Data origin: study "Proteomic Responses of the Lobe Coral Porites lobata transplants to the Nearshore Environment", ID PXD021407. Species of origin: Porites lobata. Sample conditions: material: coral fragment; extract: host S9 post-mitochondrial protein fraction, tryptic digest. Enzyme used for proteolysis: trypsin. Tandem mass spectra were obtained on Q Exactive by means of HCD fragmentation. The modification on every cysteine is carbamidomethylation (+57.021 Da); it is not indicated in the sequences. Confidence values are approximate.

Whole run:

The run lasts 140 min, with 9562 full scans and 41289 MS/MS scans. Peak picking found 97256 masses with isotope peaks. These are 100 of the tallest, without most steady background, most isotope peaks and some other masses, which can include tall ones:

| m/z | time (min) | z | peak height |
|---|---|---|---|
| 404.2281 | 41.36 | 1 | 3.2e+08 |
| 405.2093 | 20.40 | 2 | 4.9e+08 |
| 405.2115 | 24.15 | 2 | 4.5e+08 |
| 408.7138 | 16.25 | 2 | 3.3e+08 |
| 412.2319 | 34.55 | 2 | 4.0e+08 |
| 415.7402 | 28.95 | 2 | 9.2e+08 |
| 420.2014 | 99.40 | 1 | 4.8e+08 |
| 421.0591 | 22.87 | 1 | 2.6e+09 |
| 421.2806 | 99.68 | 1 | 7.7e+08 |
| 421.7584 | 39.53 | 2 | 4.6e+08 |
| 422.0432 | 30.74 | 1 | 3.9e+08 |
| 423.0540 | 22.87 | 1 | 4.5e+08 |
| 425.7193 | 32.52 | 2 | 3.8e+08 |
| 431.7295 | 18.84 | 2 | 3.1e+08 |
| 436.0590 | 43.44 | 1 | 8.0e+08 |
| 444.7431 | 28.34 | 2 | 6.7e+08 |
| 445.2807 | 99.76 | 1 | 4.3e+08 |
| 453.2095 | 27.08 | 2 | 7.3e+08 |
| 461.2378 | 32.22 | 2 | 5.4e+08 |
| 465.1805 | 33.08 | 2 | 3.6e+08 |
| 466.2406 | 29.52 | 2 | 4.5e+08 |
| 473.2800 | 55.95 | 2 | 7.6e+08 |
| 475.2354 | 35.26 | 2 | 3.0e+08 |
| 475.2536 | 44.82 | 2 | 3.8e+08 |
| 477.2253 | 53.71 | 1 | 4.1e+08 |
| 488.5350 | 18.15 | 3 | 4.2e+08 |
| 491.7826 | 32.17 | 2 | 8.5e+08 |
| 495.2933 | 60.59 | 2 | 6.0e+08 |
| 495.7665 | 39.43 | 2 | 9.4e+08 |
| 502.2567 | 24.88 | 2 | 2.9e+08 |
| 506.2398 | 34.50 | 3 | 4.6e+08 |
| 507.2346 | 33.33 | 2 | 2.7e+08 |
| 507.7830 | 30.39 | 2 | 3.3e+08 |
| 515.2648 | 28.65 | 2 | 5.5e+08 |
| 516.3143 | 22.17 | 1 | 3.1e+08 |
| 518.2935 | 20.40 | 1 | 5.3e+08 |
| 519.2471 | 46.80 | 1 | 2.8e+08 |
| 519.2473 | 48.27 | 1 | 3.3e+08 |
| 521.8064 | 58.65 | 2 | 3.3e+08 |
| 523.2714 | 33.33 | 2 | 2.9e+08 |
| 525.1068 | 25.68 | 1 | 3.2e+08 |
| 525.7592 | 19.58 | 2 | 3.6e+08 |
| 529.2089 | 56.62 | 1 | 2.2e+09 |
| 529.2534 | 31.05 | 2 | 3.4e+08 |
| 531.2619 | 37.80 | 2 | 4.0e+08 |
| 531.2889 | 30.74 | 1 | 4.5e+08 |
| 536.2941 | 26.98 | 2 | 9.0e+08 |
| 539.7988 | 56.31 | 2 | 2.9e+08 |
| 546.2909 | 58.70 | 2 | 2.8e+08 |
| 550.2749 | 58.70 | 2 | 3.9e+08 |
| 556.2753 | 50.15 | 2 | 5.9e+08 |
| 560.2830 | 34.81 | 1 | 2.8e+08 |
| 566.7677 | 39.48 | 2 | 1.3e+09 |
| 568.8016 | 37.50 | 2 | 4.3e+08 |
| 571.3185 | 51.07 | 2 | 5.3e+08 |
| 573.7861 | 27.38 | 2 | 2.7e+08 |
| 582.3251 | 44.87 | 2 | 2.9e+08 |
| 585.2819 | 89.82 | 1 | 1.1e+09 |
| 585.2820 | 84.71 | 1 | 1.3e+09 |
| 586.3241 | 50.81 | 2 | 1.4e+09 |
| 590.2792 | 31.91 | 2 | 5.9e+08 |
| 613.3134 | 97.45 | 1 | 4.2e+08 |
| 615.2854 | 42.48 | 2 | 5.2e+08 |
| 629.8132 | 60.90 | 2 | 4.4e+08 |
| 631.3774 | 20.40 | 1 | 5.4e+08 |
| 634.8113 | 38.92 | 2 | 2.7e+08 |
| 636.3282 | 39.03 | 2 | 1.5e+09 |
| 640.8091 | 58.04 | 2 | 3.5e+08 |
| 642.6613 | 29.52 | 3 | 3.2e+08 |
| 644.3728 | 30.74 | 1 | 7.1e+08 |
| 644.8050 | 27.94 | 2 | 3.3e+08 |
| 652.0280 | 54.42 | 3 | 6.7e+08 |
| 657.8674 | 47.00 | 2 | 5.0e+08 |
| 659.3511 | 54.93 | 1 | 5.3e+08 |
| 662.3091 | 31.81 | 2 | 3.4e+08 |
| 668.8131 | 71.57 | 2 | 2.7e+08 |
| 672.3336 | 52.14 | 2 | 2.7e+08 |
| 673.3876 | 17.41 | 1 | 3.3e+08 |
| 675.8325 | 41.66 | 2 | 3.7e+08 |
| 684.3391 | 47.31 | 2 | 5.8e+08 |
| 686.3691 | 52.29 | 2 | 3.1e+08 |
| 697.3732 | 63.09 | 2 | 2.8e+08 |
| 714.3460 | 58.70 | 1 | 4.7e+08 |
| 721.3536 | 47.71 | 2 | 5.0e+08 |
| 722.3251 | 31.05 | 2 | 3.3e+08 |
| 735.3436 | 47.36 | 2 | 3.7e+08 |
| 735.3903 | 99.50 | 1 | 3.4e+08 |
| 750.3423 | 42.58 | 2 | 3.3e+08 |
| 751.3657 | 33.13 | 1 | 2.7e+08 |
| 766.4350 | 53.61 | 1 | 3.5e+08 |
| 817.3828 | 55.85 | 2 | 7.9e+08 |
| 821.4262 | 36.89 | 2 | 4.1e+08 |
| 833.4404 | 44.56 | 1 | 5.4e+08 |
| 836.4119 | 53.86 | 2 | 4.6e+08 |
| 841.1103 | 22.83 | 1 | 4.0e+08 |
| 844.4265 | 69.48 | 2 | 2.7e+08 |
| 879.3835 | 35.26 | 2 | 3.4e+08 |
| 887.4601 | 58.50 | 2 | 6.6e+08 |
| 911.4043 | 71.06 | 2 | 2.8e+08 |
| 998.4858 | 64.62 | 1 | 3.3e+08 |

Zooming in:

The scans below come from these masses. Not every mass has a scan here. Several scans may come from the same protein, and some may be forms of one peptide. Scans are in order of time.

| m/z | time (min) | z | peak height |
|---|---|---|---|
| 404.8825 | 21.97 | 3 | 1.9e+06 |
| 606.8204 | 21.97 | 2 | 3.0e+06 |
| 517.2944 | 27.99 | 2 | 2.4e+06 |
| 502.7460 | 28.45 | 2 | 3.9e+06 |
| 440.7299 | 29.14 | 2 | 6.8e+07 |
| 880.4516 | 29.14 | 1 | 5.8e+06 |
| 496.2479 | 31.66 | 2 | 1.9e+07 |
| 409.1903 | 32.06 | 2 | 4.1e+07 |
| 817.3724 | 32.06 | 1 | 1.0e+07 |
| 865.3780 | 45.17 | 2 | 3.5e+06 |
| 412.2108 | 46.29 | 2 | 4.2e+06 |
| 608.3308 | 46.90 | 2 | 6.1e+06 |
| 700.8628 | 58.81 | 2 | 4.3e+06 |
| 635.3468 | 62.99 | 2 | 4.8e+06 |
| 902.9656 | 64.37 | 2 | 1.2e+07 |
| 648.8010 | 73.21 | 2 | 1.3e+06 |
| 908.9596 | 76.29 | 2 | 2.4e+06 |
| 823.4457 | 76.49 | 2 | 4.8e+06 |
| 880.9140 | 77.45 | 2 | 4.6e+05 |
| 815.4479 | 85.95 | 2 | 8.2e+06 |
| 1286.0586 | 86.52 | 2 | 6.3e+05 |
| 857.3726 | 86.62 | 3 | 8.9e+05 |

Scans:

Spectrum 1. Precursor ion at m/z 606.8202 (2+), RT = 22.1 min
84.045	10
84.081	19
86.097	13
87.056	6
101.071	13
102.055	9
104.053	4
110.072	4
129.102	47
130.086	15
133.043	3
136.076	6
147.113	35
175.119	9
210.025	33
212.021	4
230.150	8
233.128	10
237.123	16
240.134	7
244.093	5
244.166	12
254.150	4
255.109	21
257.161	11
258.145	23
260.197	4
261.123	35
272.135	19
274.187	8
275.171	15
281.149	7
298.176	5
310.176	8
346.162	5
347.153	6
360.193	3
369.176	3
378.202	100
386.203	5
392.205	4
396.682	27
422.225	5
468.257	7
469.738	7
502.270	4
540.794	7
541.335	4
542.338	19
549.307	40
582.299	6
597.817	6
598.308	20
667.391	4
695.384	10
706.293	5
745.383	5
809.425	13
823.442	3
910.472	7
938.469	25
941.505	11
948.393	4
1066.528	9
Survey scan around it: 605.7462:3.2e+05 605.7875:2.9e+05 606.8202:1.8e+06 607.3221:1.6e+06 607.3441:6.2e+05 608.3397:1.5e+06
Assignment: DRPVGGLNEQK
Reliability: 99%
Source protein: Malic enzyme (PLOB_00049189, A0ABN8Q0Q1)
Interpreted peaks:
ion	m/z
imm. E-H2O	84.045
imm. K-NH3	84.081
imm. L/I	86.097
imm. N	87.056
imm. Q	101.071
imm. E	102.055
y1-H2O	129.102
y1-NH3	130.086
y1	147.113
internal-PVG	254.150
b2-NH3	255.109
y2-H2O	257.161
y2-NH3	258.145
b2	272.135
y2	275.171
y3-H2O	386.203
b4	468.257
b9++	469.738
y10-NH3++	540.794
y10++	549.307
b6	582.299
precursor-H2O++	597.817
precursor-NH3++	598.308
a7	667.391
b7	695.384
y7	745.383
b8	809.425
a9	910.472
b9	938.469
y9	941.505
b10	1066.528

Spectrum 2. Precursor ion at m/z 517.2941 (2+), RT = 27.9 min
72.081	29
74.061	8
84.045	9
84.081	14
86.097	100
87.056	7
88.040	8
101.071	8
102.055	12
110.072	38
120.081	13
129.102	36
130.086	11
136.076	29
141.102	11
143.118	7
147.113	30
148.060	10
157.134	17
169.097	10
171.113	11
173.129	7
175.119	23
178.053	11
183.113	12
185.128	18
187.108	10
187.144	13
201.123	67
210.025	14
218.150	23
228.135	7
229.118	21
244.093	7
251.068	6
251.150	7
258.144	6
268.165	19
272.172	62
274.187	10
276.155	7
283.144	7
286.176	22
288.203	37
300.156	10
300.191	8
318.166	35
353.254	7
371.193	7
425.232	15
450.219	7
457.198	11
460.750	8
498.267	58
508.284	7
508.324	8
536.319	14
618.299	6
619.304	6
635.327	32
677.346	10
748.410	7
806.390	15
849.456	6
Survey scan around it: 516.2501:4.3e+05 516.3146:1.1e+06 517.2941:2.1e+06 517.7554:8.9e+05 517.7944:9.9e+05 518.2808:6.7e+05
Assignment: LATIHPEPR
Reliability: 99%
Source protein: Malic enzyme (PLOB_00049189, A0ABN8Q0Q1)
Interpreted peaks:
ion	m/z
imm. T	74.061
imm. E-H2O	84.045
imm. L/I	86.097
imm. E	102.055
imm. H	110.072
a2	157.134
y1	175.119
b2	185.128
internal-IH	251.150
b3-H2O	268.165
y2	272.172
b3	286.176
y5++	318.166
y7++	425.232
y8++	460.750
y4	498.267
precursor-H2O++	508.284
a5	508.324
b5	536.319
y5-NH3	618.299
y5	635.327
y6	748.410
y7	849.456

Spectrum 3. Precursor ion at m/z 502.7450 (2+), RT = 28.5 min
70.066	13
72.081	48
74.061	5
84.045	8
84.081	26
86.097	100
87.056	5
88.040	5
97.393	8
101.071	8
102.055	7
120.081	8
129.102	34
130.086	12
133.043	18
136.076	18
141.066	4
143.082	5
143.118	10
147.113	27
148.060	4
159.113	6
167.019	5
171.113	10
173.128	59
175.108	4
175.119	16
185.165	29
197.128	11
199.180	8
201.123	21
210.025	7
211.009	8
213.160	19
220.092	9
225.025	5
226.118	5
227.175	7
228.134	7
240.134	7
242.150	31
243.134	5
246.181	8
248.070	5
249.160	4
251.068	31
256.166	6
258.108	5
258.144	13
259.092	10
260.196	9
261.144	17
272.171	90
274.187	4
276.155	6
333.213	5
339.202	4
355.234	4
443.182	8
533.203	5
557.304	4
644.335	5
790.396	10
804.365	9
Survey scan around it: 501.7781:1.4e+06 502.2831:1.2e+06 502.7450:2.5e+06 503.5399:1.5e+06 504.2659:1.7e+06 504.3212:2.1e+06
Assignment: TVCSGIDPR
Reliability: 98%
Source protein: Malic enzyme (PLOB_00049189, A0ABN8Q0Q1)
Interpreted peaks:
ion	m/z
imm. P	70.066
imm. V	72.081
a1	74.061
imm. L/I	86.097
imm. D	88.040
imm. C(cam)	133.043
internal-GI-CO	143.118
internal-GI	171.113
a2	173.128
y1	175.119
b2	201.123
internal-SGI-H2O	240.134
internal-CS	248.070
internal-SGI	258.144
y2	272.171
y5	557.304
y6	644.335
y7	804.365

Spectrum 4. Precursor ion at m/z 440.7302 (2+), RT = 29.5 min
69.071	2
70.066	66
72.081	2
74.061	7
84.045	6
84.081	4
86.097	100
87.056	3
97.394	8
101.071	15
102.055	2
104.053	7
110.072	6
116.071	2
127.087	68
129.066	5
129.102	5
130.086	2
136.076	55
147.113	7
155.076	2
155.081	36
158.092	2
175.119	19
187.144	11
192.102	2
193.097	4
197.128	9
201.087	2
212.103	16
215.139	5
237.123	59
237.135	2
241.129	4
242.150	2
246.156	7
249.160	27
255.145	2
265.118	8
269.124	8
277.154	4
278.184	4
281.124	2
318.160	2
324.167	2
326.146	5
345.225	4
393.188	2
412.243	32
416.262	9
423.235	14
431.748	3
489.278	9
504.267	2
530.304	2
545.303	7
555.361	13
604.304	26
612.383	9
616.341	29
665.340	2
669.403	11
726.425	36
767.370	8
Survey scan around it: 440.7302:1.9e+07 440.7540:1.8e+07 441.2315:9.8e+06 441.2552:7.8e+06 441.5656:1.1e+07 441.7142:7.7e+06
Assignment: TYAELQR
Reliability: 90%
Source protein: Malic enzyme (PLOB_00049189, A0ABN8Q0Q1)
Interpreted peaks:
ion	m/z
a1	74.061
imm. E-H2O	84.045
imm. L/I	86.097
imm. Q	101.071
imm. E	102.055
imm. Y	136.076
y1-NH3	158.092
y1	175.119
a2	237.123
b2	265.118
y3	416.262
y4	545.303
y5	616.341
Likely also present: GPGGGPLVAR (2+, m/z 440.75): b2 155.081, b3 212.103, y2 246.156, b4 269.124, b5 326.146, y3 345.225, y5 555.361, y6 612.383, y7 669.403, y8 726.425

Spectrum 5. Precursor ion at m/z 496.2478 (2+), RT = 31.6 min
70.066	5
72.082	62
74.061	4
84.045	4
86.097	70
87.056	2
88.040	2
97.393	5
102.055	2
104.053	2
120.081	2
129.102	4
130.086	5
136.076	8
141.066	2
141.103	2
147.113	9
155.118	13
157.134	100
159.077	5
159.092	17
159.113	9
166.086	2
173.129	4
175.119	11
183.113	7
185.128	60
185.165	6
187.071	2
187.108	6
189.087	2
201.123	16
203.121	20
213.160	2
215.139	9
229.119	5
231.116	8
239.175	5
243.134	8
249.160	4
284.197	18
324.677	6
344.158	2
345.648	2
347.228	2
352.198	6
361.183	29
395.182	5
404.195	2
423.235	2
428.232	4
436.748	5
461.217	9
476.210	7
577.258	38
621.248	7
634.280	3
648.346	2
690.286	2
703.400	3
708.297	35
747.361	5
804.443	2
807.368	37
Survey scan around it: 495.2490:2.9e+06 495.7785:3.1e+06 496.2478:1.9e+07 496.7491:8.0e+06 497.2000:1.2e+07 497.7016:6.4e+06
Assignment: AIVMTDGER
Reliability: 99%
Source protein: Malic enzyme (PLOB_00049189, A0ABN8Q0Q1)
Interpreted peaks:
ion	m/z
imm. V	72.082
imm. T	74.061
imm. E-H2O	84.045
imm. L/I	86.097
imm. D	88.040
imm. E	102.055
imm. M	104.053
a2	157.134
internal-GE-CO	159.077
y1	175.119
b2	185.128
internal-IV-CO	185.165
internal-GE	187.071
internal-VM-CO	203.121
internal-IV	213.160
internal-VM	231.116
b3	284.197
y3-NH3	344.158
y6-H2O++	345.648
y3	361.183
y7-H2O++	395.182
y4	476.210
y5	577.258
y6-H2O	690.286
y6	708.297
y7	807.368

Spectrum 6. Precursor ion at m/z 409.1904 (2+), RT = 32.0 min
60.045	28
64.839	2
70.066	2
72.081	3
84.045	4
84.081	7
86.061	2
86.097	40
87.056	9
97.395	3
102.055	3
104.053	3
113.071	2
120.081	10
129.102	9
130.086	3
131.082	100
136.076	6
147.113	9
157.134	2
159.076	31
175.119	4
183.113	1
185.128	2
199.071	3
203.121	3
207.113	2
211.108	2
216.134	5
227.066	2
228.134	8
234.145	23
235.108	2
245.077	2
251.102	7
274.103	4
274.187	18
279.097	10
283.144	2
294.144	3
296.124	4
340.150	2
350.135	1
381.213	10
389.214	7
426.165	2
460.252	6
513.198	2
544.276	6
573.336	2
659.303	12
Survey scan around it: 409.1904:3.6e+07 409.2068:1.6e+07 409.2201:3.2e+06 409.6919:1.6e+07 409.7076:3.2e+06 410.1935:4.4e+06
Assignment: SADYFSK
Reliability: 99%
Source protein: Phosphoinositide phospholipase C (PLOB_00037742, A0ABN8P9Y7)
Interpreted peaks:
ion	m/z
a1	60.045
imm. K-NH3	84.081
imm. F	120.081
y1-H2O	129.102
y1-NH3	130.086
a2	131.082
imm. Y	136.076
y1	147.113
b2	159.076
internal-FS-CO	207.113
y2-H2O	216.134
y2	234.145
internal-FS	235.108
internal-DY-CO	251.102
b3	274.103
internal-DY	279.097
internal-ADY	350.135
y3	381.213
internal-DYF	426.165
internal-DYFS	513.198
y4	544.276
y5	659.303

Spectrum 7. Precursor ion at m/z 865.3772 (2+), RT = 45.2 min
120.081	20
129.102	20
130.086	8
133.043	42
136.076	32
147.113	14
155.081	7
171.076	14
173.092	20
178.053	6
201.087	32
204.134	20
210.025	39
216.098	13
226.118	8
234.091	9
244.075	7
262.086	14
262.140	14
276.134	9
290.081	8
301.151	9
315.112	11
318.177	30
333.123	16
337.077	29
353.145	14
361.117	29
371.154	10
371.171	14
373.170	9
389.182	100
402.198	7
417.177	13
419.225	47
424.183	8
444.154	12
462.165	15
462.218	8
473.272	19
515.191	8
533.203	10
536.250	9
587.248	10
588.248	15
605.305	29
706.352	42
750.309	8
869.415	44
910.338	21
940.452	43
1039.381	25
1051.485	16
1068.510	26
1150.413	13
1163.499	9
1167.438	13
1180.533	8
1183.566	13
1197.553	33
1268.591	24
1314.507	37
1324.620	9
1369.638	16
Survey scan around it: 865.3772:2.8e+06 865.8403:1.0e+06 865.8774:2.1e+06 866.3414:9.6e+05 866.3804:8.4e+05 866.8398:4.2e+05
Assignment: AECTAEQAYTWTNGK
Reliability: 99%
Source protein: Malic enzyme (PLOB_00049189, A0ABN8Q0Q1)
Interpreted peaks:
ion	m/z
y1-H2O	129.102
y1-NH3	130.086
imm. C(cam)	133.043
imm. Y	136.076
y1	147.113
a2	173.092
b2	201.087
y2	204.134
internal-TN	216.098
internal-CT-CO	234.091
internal-CT-H2O	244.075
internal-CT	262.086
internal-EC	290.081
y3-NH3	301.151
y3	318.177
a3	333.123
b3	361.117
internal-TWT-H2O	371.171
internal-TWT	389.182
y4-NH3	402.198
y4	419.225
b4-H2O	444.154
b4	462.165
y8-NH3++	462.218
b5-H2O	515.191
b5	533.203
y5	605.305
y6	706.352
y7	869.415
y8	940.452
y9-NH3	1051.485
y9	1068.510
y10-NH3	1180.533
y10	1197.553
y11	1268.591
y12	1369.638

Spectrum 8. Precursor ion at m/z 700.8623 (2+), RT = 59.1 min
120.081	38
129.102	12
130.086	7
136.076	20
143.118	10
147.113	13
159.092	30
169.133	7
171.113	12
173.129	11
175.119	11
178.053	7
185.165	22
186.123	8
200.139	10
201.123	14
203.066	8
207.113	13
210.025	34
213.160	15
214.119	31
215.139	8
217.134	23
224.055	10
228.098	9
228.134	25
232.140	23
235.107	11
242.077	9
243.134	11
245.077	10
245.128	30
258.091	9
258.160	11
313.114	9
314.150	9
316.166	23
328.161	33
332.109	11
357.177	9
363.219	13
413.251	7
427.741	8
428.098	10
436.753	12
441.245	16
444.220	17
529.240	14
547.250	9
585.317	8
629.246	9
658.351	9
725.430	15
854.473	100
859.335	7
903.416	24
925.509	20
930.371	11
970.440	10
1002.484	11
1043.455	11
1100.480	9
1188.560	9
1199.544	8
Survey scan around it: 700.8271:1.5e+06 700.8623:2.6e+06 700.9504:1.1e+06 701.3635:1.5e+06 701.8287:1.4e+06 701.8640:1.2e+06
Assignment: SGSPFAPVTLPDGR
Reliability: 99%
Source protein: Malic enzyme (PLOB_00049189, A0ABN8Q0Q1)
Interpreted peaks:
ion	m/z
imm. F	120.081
y1	175.119
y2	232.140
internal-PFA	316.166
y8++	427.741
y4	444.220
b6-H2O	529.240
b6	547.250
y11++	585.317
y6	658.351
y8	854.473
y9	925.509

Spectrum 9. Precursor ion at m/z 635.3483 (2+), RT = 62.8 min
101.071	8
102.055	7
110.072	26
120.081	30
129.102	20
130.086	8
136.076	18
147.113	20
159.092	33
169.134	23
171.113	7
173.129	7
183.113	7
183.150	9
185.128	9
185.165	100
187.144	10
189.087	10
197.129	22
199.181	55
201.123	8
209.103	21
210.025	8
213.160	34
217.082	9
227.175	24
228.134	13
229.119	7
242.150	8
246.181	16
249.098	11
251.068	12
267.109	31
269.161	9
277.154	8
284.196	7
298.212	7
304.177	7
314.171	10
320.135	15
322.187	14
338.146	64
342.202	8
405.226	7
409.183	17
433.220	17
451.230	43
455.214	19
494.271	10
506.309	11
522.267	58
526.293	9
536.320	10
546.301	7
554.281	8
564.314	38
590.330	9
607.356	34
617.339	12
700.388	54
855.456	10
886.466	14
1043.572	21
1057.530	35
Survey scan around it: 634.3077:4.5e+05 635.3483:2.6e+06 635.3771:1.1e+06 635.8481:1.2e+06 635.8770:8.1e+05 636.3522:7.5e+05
Assignment: LVGNWPIEDVK
Reliability: 99%
Source protein: Malic enzyme (PLOB_00049189, A0ABN8Q0Q1)
Interpreted peaks:
ion	m/z
imm. E	102.055
y1-H2O	129.102
y1-NH3	130.086
y1	147.113
imm. W	159.092
a2	185.165
b2	213.160
y2	246.181
internal-PIED	455.214
internal-PIEDV	554.281
y6	700.388
y7	886.466
y9	1057.530

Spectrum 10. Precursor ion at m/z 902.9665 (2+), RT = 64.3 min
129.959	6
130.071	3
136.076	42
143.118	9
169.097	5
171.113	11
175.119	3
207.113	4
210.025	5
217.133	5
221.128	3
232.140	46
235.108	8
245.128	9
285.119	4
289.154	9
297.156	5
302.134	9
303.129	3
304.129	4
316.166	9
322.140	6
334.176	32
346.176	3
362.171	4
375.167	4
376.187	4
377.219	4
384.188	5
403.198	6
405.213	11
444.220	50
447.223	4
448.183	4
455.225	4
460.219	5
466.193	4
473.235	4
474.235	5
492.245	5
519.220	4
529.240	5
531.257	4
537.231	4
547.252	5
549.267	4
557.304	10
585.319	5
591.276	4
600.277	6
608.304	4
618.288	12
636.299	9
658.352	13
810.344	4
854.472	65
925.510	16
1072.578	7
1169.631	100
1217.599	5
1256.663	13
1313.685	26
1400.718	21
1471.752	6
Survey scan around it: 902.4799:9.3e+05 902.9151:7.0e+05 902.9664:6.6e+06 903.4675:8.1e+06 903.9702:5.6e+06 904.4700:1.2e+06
Against scan 8, the neutral mass is about 404.21 Da heavier. Shared peaks include that scan's y1, y2, y4, y6, y8, y9 and y11++.
Assignment: AVYASGSPFAPVTLPDGR
Reliability: 99%
Source protein: Malic enzyme (PLOB_00049189, A0ABN8Q0Q1)
Interpreted peaks:
ion	m/z
imm. Y	136.076
a2	143.118
internal-AP	169.097
b2	171.113
y1	175.119
internal-YA-CO	207.113
internal-PF-CO	217.133
y2	232.140
internal-YA	235.108
internal-PF	245.128
internal-ASGS	303.129
internal-YAS-H2O	304.129
b3-H2O	316.166
internal-YAS	322.140
b3	334.176
a4	377.219
internal-SPFA	403.198
b4	405.213
y4	444.220
b5-H2O	474.235
b5	492.245
b6-H2O	531.257
b6	549.267
y5	557.304
y11++	585.319
a7	608.304
b7-H2O	618.288
b7	636.299
y6	658.352
y8	854.472
y9	925.510
y10	1072.578
y11	1169.631
y12	1256.663
y13	1313.685
y14	1400.718
y15	1471.752

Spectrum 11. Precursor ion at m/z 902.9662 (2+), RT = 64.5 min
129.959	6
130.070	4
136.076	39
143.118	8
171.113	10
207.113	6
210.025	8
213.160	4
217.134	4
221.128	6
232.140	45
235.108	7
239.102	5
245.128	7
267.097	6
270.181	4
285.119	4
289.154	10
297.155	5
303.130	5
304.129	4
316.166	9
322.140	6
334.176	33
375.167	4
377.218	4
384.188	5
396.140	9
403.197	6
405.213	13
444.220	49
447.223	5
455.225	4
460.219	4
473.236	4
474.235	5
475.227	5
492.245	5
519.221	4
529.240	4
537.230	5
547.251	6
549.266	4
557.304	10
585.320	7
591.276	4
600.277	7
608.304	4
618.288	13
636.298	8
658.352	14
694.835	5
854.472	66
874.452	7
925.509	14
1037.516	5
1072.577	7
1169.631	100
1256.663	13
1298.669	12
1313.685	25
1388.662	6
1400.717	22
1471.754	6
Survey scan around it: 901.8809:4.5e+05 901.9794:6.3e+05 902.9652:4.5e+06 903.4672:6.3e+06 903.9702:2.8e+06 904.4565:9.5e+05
Same precursor as scan 10 and at about the same time. Shared peaks include that scan's y9, y10, y11, y11++, y12, y13, y14 and y15.
Assignment: AVYASGSPFAPVTLPDGR
Reliability: 99%
Source protein: Malic enzyme (PLOB_00049189, A0ABN8Q0Q1)
Interpreted peaks:
ion	m/z
imm. Y	136.076
a2	143.118
b2	171.113
internal-YA-CO	207.113
internal-PF-CO	217.134
y2	232.140
internal-YA	235.108
internal-PF	245.128
internal-ASGS	303.130
internal-YAS-H2O	304.129
b3-H2O	316.166
internal-YAS	322.140
b3	334.176
a4	377.218
internal-SPFA	403.197
b4	405.213
y4	444.220
b5-H2O	474.235
b5	492.245
b6	549.266
y5	557.304
y11++	585.320
a7	608.304
b7-H2O	618.288
b7	636.298
y6	658.352
y8	854.472
y9	925.509
y10	1072.577
y11	1169.631
y12	1256.663
y13	1313.685
y14	1400.717
y15	1471.754

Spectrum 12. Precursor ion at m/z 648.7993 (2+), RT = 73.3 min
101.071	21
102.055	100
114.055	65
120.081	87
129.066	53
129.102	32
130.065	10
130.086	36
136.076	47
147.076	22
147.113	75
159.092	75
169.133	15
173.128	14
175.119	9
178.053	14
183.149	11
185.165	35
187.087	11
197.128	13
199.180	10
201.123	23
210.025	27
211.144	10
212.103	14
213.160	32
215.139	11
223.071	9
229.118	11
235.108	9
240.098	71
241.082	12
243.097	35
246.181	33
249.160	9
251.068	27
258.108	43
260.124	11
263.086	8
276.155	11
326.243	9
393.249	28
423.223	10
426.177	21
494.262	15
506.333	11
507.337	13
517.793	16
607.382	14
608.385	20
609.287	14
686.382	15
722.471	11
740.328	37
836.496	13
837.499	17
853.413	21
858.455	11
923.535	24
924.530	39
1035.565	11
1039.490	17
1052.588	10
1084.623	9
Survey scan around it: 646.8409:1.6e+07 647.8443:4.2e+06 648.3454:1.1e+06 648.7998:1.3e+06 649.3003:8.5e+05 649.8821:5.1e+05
Assignment: EQWLMDAFEK
Reliability: 99%
Source protein: Phosphoinositide phospholipase C (PLOB_00037742, A0ABN8P9Y7)
Interpreted peaks:
ion	m/z
imm. Q	101.071
a1	102.055
imm. F	120.081
y1-H2O	129.102
y1-NH3	130.086
y1	147.113
imm. W	159.092
b2-H2O	240.098
b2-NH3	241.082
b2	258.108
y2	276.155
y3	423.223
b3-H2O	426.177
y4	494.262
y5	609.287
y6	740.328
y7	853.413
y8	1039.490

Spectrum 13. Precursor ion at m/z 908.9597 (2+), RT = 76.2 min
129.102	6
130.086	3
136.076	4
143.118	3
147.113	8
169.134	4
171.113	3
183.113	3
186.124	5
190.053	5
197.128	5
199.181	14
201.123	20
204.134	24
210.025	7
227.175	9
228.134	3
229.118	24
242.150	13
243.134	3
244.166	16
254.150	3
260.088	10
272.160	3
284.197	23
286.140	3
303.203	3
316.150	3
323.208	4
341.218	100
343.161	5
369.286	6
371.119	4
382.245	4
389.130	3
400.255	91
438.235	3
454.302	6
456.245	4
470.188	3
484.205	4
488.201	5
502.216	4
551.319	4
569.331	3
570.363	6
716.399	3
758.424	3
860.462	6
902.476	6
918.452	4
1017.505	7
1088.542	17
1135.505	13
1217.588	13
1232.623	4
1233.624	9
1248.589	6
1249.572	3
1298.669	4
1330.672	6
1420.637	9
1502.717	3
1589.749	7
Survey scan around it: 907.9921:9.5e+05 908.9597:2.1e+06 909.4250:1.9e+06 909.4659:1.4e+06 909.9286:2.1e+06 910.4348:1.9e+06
Assignment: ILGLGDLGCCGMGIPVGK
Reliability: 99%
Source protein: Malic enzyme (PLOB_00049189, A0ABN8Q0Q1)
Interpreted peaks:
ion	m/z
y1-H2O	129.102
y1-NH3	130.086
y1	147.113
y2-H2O	186.124
a2	199.181
y2	204.134
b2	227.175
internal-GLG	228.134
internal-PVG	254.150
b3	284.197
internal-LGD	286.140
y3	303.203
internal-LGLG	341.218
internal-GLGD	343.161
y4-H2O	382.245
y4	400.255
b5	454.302
b6-H2O	551.319
b6	569.331
y6	570.363
y8	758.424
y9	918.452
y11	1135.505
y12	1248.589
y14	1420.637

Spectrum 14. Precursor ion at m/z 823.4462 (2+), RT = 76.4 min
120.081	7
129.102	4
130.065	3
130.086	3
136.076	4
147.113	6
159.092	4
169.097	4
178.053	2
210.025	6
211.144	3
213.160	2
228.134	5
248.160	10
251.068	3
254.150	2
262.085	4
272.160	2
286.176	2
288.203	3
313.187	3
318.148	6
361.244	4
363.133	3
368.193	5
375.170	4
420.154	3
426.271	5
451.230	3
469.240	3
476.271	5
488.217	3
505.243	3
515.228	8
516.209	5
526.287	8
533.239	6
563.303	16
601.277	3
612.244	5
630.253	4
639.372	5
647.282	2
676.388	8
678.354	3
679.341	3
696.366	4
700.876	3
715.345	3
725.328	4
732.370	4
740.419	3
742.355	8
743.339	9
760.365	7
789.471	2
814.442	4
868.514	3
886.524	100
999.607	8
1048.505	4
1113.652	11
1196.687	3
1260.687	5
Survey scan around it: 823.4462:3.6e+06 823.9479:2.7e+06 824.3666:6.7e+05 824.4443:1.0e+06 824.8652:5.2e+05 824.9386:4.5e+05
Assignment: GGLGTM[Oxidation]NIPLLSDITK
Reliability: 99%
Source protein: Phosphoinositide phospholipase C (PLOB_00037742, A0ABN8P9Y7)
Interpreted peaks:
ion	m/z
y1-H2O	129.102
y1-NH3	130.086
y1	147.113
internal-IP	211.144
b3	228.134
y2	248.160
internal-LGT-H2O	254.150
internal-M[Oxidation]N	262.085
internal-LGT	272.160
y3	361.244
internal-TM[Oxidation]N	363.133
b5-H2O	368.193
internal-M[Oxidation]NI	375.170
internal-GTM[Oxidation]N	420.154
b6-CH4SO	469.240
y4	476.271
a6	505.243
b6-H2O	515.228
internal-PLLSD	526.287
b6	533.239
y5	563.303
b7-NH3	630.253
internal-PLLSDI	639.372
b7	647.282
y6	676.388
b8-CH4SO	696.366
y13-H2O++	700.876
a8	732.370
b8-H2O	742.355
b8-NH3	743.339
b8	760.365
y7	789.471
precursor-H2O++	814.442
y8-H2O	868.514
y8	886.524
y9	999.607
y10	1113.652
y11-CH4SO	1196.687
y11	1260.687

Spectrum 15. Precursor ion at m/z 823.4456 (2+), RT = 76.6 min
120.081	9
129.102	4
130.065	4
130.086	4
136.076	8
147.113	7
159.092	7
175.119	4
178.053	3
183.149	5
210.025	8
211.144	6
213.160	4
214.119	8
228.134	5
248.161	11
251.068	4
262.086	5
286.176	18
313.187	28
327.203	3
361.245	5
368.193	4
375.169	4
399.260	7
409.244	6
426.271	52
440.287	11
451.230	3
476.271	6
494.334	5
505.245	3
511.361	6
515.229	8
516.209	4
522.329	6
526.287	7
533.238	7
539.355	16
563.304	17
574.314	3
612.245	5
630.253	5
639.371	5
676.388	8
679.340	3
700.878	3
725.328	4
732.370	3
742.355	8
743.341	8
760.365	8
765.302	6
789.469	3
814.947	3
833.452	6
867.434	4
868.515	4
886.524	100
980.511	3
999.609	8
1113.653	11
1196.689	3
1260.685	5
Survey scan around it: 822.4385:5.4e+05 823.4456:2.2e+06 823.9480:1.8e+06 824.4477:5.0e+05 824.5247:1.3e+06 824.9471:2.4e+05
The same precursor as scan 14 and at about the same time. The peaks in common include scan 14's y4, y5, y6, y7, y8, y9, y10 and y11.
Assignment: GGLGTM[Oxidation]NIPLLSDITK
Reliability: 99%
Source protein: Phosphoinositide phospholipase C (PLOB_00037742, A0ABN8P9Y7)
Interpreted peaks:
ion	m/z
y1-H2O	129.102
y1-NH3	130.086
y1	147.113
internal-IP-CO	183.149
internal-IP	211.144
b3	228.134
y2	248.161
internal-M[Oxidation]N	262.086
y3	361.245
b5-H2O	368.193
internal-M[Oxidation]NI	375.169
y4	476.271
a6	505.245
b6-H2O	515.229
internal-PLLSD	526.287
b6	533.238
y5	563.304
b7-NH3	630.253
internal-PLLSDI	639.371
y6	676.388
y13-H2O++	700.878
a8	732.370
b8-H2O	742.355
b8-NH3	743.341
b8	760.365
y7	789.469
y8-H2O	868.515
y8	886.524
y9	999.609
y10	1113.653
y11-CH4SO	1196.689
y11	1260.685

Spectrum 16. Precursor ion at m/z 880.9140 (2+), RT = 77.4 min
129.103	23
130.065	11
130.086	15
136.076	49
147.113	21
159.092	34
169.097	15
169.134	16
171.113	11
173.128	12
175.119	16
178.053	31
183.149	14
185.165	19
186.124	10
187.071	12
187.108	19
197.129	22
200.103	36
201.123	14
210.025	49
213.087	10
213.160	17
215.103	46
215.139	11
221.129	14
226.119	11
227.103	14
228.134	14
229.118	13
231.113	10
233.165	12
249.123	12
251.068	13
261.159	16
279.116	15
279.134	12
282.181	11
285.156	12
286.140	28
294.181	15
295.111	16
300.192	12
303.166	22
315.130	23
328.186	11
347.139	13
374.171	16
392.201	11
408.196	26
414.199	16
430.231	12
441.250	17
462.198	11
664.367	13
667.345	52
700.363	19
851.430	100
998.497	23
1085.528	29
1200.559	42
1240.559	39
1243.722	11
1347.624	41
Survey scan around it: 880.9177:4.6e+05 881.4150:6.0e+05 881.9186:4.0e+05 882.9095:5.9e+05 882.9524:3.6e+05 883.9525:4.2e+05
Assignment: VDAQFDSFPSPEFFK
Reliability: 99%
Source protein: Phosphoinositide phospholipase C (PLOB_00037742, A0ABN8P9Y7)
Interpreted peaks:
ion	m/z
y1-H2O	129.103
y1-NH3	130.086
y1	147.113
a2	187.108
b2	215.103
b3	286.140
y2	294.181
internal-DAQ	315.130
internal-PEF	374.171
b4	414.199
y3	441.250
internal-DAQF	462.198
y5	667.345
y7	851.430
y8	998.497
y9	1085.528
y10	1200.559
y11	1347.624

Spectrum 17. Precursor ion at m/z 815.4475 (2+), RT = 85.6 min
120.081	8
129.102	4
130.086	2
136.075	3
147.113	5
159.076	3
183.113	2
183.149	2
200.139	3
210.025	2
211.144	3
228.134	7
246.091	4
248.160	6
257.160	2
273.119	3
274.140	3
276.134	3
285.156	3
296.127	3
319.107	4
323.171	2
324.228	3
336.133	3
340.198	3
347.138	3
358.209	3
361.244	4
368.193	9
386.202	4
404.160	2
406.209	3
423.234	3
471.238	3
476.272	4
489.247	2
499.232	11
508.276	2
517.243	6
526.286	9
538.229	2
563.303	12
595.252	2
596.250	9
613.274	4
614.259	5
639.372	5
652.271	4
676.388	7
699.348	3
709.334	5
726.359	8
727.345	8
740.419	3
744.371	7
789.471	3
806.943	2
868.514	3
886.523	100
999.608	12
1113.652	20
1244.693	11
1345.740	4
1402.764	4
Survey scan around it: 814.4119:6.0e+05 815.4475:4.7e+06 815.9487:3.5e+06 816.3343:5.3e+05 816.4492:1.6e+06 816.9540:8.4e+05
Against scan 15, the neutral mass is about 16.00 Da lighter. The peaks in common include scan 15's y3, y4, y5, y6, y7, y8, y9 and y10. Moved by the same mass: that scan's b6 to 517.243, b8 to 744.371, y11 to 1244.693.
Assignment: GGLGTMNIPLLSDITK
Reliability: 99%
Source protein: Phosphoinositide phospholipase C (PLOB_00037742, A0ABN8P9Y7)
Interpreted peaks:
ion	m/z
y1-H2O	129.102
y1-NH3	130.086
y1	147.113
internal-GT	159.076
internal-IP-CO	183.149
a3	200.139
internal-IP	211.144
b3	228.134
internal-MN	246.091
y2	248.160
a4	257.160
b4	285.156
internal-IPL	324.228
internal-TMN	347.138
a5	358.209
y3	361.244
b5-H2O	368.193
b5	386.202
internal-GTMN	404.160
y4	476.272
a6	489.247
b6-H2O	499.232
b6	517.243
internal-PLLSD	526.286
y5	563.303
b7-H2O	613.274
b7-NH3	614.259
internal-PLLSDI	639.372
y6	676.388
b8-H2O	726.359
b8-NH3	727.345
b8	744.371
y7	789.471
y8-H2O	868.514
y8	886.523
y9	999.608
y10	1113.652
y11	1244.693
y12	1345.740
y13	1402.764

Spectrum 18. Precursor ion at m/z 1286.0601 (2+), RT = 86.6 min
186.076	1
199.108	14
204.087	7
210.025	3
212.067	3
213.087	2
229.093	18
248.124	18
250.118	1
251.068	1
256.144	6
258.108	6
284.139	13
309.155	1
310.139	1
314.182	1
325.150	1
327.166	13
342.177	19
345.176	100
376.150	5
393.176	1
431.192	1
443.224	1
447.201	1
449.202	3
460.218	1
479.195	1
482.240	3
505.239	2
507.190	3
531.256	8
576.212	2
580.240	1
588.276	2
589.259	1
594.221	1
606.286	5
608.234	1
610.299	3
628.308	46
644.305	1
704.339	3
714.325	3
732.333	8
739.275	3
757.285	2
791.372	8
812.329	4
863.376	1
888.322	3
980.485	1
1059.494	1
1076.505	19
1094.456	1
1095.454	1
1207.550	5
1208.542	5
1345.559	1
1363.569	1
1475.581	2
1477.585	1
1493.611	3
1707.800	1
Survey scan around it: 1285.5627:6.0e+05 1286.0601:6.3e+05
Assignment: NNLYTPDYMSYMPSTYPWPTQ at M+2
Reliability: 99%
Source protein: Malic enzyme (PLOB_00049189, A0ABN8Q0Q1)
Interpreted peaks:
ion	m/z
internal-TP	199.108
b2-NH3	212.067
internal-PD	213.087
b2	229.093
y2	248.124
internal-PW-CO	256.144
internal-PW	284.139
a3	314.182
b3-NH3	325.150
y3-H2O	327.166
b3	342.177
y3	345.176
internal-PDY	376.150
internal-YPW	447.201
internal-PSTY	449.202
internal-SYMP	479.195
internal-PWPT	482.240
b4	505.239
internal-PDYM	507.190
y4	531.256
b5-H2O	588.276
b5-NH3	589.259
internal-PDYMS	594.221
b5	606.286
y5-H2O	610.299
y5	628.308
internal-PSTYPW	732.333
internal-PDYMSY	757.285
y6	791.372
y9	1076.505
b9-H2O	1094.456
b9-NH3	1095.454
y10	1207.550
b12	1493.611

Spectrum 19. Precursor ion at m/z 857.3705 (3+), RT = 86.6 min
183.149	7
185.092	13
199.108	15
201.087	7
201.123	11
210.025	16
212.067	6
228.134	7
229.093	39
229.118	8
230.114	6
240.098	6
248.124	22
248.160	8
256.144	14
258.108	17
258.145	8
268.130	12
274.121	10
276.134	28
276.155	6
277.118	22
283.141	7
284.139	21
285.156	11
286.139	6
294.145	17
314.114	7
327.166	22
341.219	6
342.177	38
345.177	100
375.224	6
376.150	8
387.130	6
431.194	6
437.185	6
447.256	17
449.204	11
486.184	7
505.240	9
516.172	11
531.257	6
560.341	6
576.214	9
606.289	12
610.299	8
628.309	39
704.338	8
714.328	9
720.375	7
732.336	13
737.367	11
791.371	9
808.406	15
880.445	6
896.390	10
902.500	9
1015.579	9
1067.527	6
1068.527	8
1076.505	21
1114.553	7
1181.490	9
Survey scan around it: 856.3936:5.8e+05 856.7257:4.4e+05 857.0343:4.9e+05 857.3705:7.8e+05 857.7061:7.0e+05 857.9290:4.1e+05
Assignment: NNLYTPDYMSYMPSTYPWPTQ at M+1
Reliability: 90%
Source protein: Malic enzyme (PLOB_00049189, A0ABN8Q0Q1)
Interpreted peaks:
ion	m/z
internal-PS	185.092
internal-TP	199.108
b2-NH3	212.067
internal-NL	228.134
b2	229.093
y2-H2O	230.114
y2	248.124
internal-PW-CO	256.144
internal-PST-H2O	268.130
internal-PW	284.139
internal-PST	286.139
y3-H2O	327.166
b3	342.177
y3	345.177
internal-PDY	376.150
internal-PSTY	449.204
b4	505.240
y4	531.257
b5	606.289
y5-H2O	610.299
y5	628.309
internal-PSTYPW	732.336
y6	791.371
y9	1076.505
b10-H2O	1181.490

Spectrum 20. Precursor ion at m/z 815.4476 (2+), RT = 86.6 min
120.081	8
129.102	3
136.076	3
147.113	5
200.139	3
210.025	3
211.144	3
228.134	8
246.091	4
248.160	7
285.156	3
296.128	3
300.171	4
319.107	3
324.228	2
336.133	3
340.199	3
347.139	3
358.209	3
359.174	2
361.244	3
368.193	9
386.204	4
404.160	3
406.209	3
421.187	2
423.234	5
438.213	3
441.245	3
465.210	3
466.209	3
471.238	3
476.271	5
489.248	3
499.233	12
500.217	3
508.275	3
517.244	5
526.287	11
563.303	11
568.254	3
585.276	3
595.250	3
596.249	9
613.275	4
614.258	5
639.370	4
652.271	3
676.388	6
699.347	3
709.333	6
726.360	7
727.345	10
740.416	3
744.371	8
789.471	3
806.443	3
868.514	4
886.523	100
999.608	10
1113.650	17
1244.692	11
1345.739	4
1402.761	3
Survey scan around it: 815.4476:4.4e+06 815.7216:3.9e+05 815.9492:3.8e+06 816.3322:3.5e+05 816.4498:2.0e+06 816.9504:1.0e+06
Same precursor as scan 17. Recurring here: that scan's y6, y7, y8, y9, y10, y11, y12 and y13.
Assignment: GGLGTMNIPLLSDITK
Reliability: 99%
Source protein: Phosphoinositide phospholipase C (PLOB_00037742, A0ABN8P9Y7)
Interpreted peaks:
ion	m/z
y1-H2O	129.102
y1	147.113
a3	200.139
internal-IP	211.144
b3	228.134
internal-MN	246.091
y2	248.160
b4	285.156
internal-IPL	324.228
internal-TMN	347.139
a5	358.209
internal-MNI	359.174
y3	361.244
b5-H2O	368.193
b5	386.204
internal-GTMN	404.160
y4	476.271
a6	489.248
b6-H2O	499.233
b6	517.244
internal-PLLSD	526.287
y5	563.303
b7-H2O	613.275
b7-NH3	614.258
internal-PLLSDI	639.370
y6	676.388
b8-H2O	726.360
b8-NH3	727.345
b8	744.371
y7	789.471
precursor-H2O++	806.443
y8-H2O	868.514
y8	886.523
y9	999.608
y10	1113.650
y11	1244.692
y12	1345.739
y13	1402.761

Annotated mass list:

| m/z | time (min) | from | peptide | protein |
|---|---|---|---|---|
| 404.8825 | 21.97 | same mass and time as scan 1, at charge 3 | DRPVGGLNEQK | Malic enzyme (A0ABN8Q0Q1) |
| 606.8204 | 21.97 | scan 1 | DRPVGGLNEQK | Malic enzyme (A0ABN8Q0Q1) |
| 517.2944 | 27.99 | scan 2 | LATIHPEPR | Malic enzyme (A0ABN8Q0Q1) |
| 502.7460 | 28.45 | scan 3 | TVCSGIDPR | Malic enzyme (A0ABN8Q0Q1) |
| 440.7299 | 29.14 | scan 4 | TYAELQR | Malic enzyme (A0ABN8Q0Q1) |
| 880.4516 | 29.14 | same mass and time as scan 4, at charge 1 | TYAELQR | Malic enzyme (A0ABN8Q0Q1) |
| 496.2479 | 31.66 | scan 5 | AIVMTDGER | Malic enzyme (A0ABN8Q0Q1) |
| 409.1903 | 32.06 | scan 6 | SADYFSK | Phosphoinositide phospholipase C (A0ABN8P9Y7) |
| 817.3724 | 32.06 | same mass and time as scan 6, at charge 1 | SADYFSK | Phosphoinositide phospholipase C (A0ABN8P9Y7) |
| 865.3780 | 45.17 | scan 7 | AECTAEQAYTWTNGK | Malic enzyme (A0ABN8Q0Q1) |
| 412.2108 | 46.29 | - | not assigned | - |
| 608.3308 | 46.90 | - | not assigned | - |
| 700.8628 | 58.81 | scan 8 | SGSPFAPVTLPDGR | Malic enzyme (A0ABN8Q0Q1) |
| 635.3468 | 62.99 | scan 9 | LVGNWPIEDVK | Malic enzyme (A0ABN8Q0Q1) |
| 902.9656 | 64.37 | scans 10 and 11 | AVYASGSPFAPVTLPDGR | Malic enzyme (A0ABN8Q0Q1) |
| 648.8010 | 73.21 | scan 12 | EQWLMDAFEK | Phosphoinositide phospholipase C (A0ABN8P9Y7) |
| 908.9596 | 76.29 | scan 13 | ILGLGDLGCCGMGIPVGK | Malic enzyme (A0ABN8Q0Q1) |
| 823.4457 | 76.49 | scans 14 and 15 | GGLGTM[Oxidation]NIPLLSDITK | Phosphoinositide phospholipase C (A0ABN8P9Y7) |
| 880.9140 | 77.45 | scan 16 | VDAQFDSFPSPEFFK | Phosphoinositide phospholipase C (A0ABN8P9Y7) |
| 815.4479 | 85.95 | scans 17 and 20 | GGLGTMNIPLLSDITK | Phosphoinositide phospholipase C (A0ABN8P9Y7) |
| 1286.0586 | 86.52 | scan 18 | NNLYTPDYMSYMPSTYPWPTQ at M+2 | Malic enzyme (A0ABN8Q0Q1) |
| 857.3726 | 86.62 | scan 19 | NNLYTPDYMSYMPSTYPWPTQ at M+1 | Malic enzyme (A0ABN8Q0Q1) |

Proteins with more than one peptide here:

- Scans 1, 2, 3, 4, 5, 7, 8, 9, 10, 11, 13, 18 and 19: 11 peptides of Malic enzyme (PLOB_00049189, A0ABN8Q0Q1). These scans cover residues 97-103, 175-212, 217-225, 382-392, 454-486, 585-593 and 601-621 of its 621 residues.
- Scans 6, 12, 14, 15, 16, 17 and 20: 4 peptides of Phosphoinositide phospholipase C (PLOB_00037742, A0ABN8P9Y7). These scans cover residues 139-148, 415-429, 916-931 and 1012-1018 of its 1020 residues.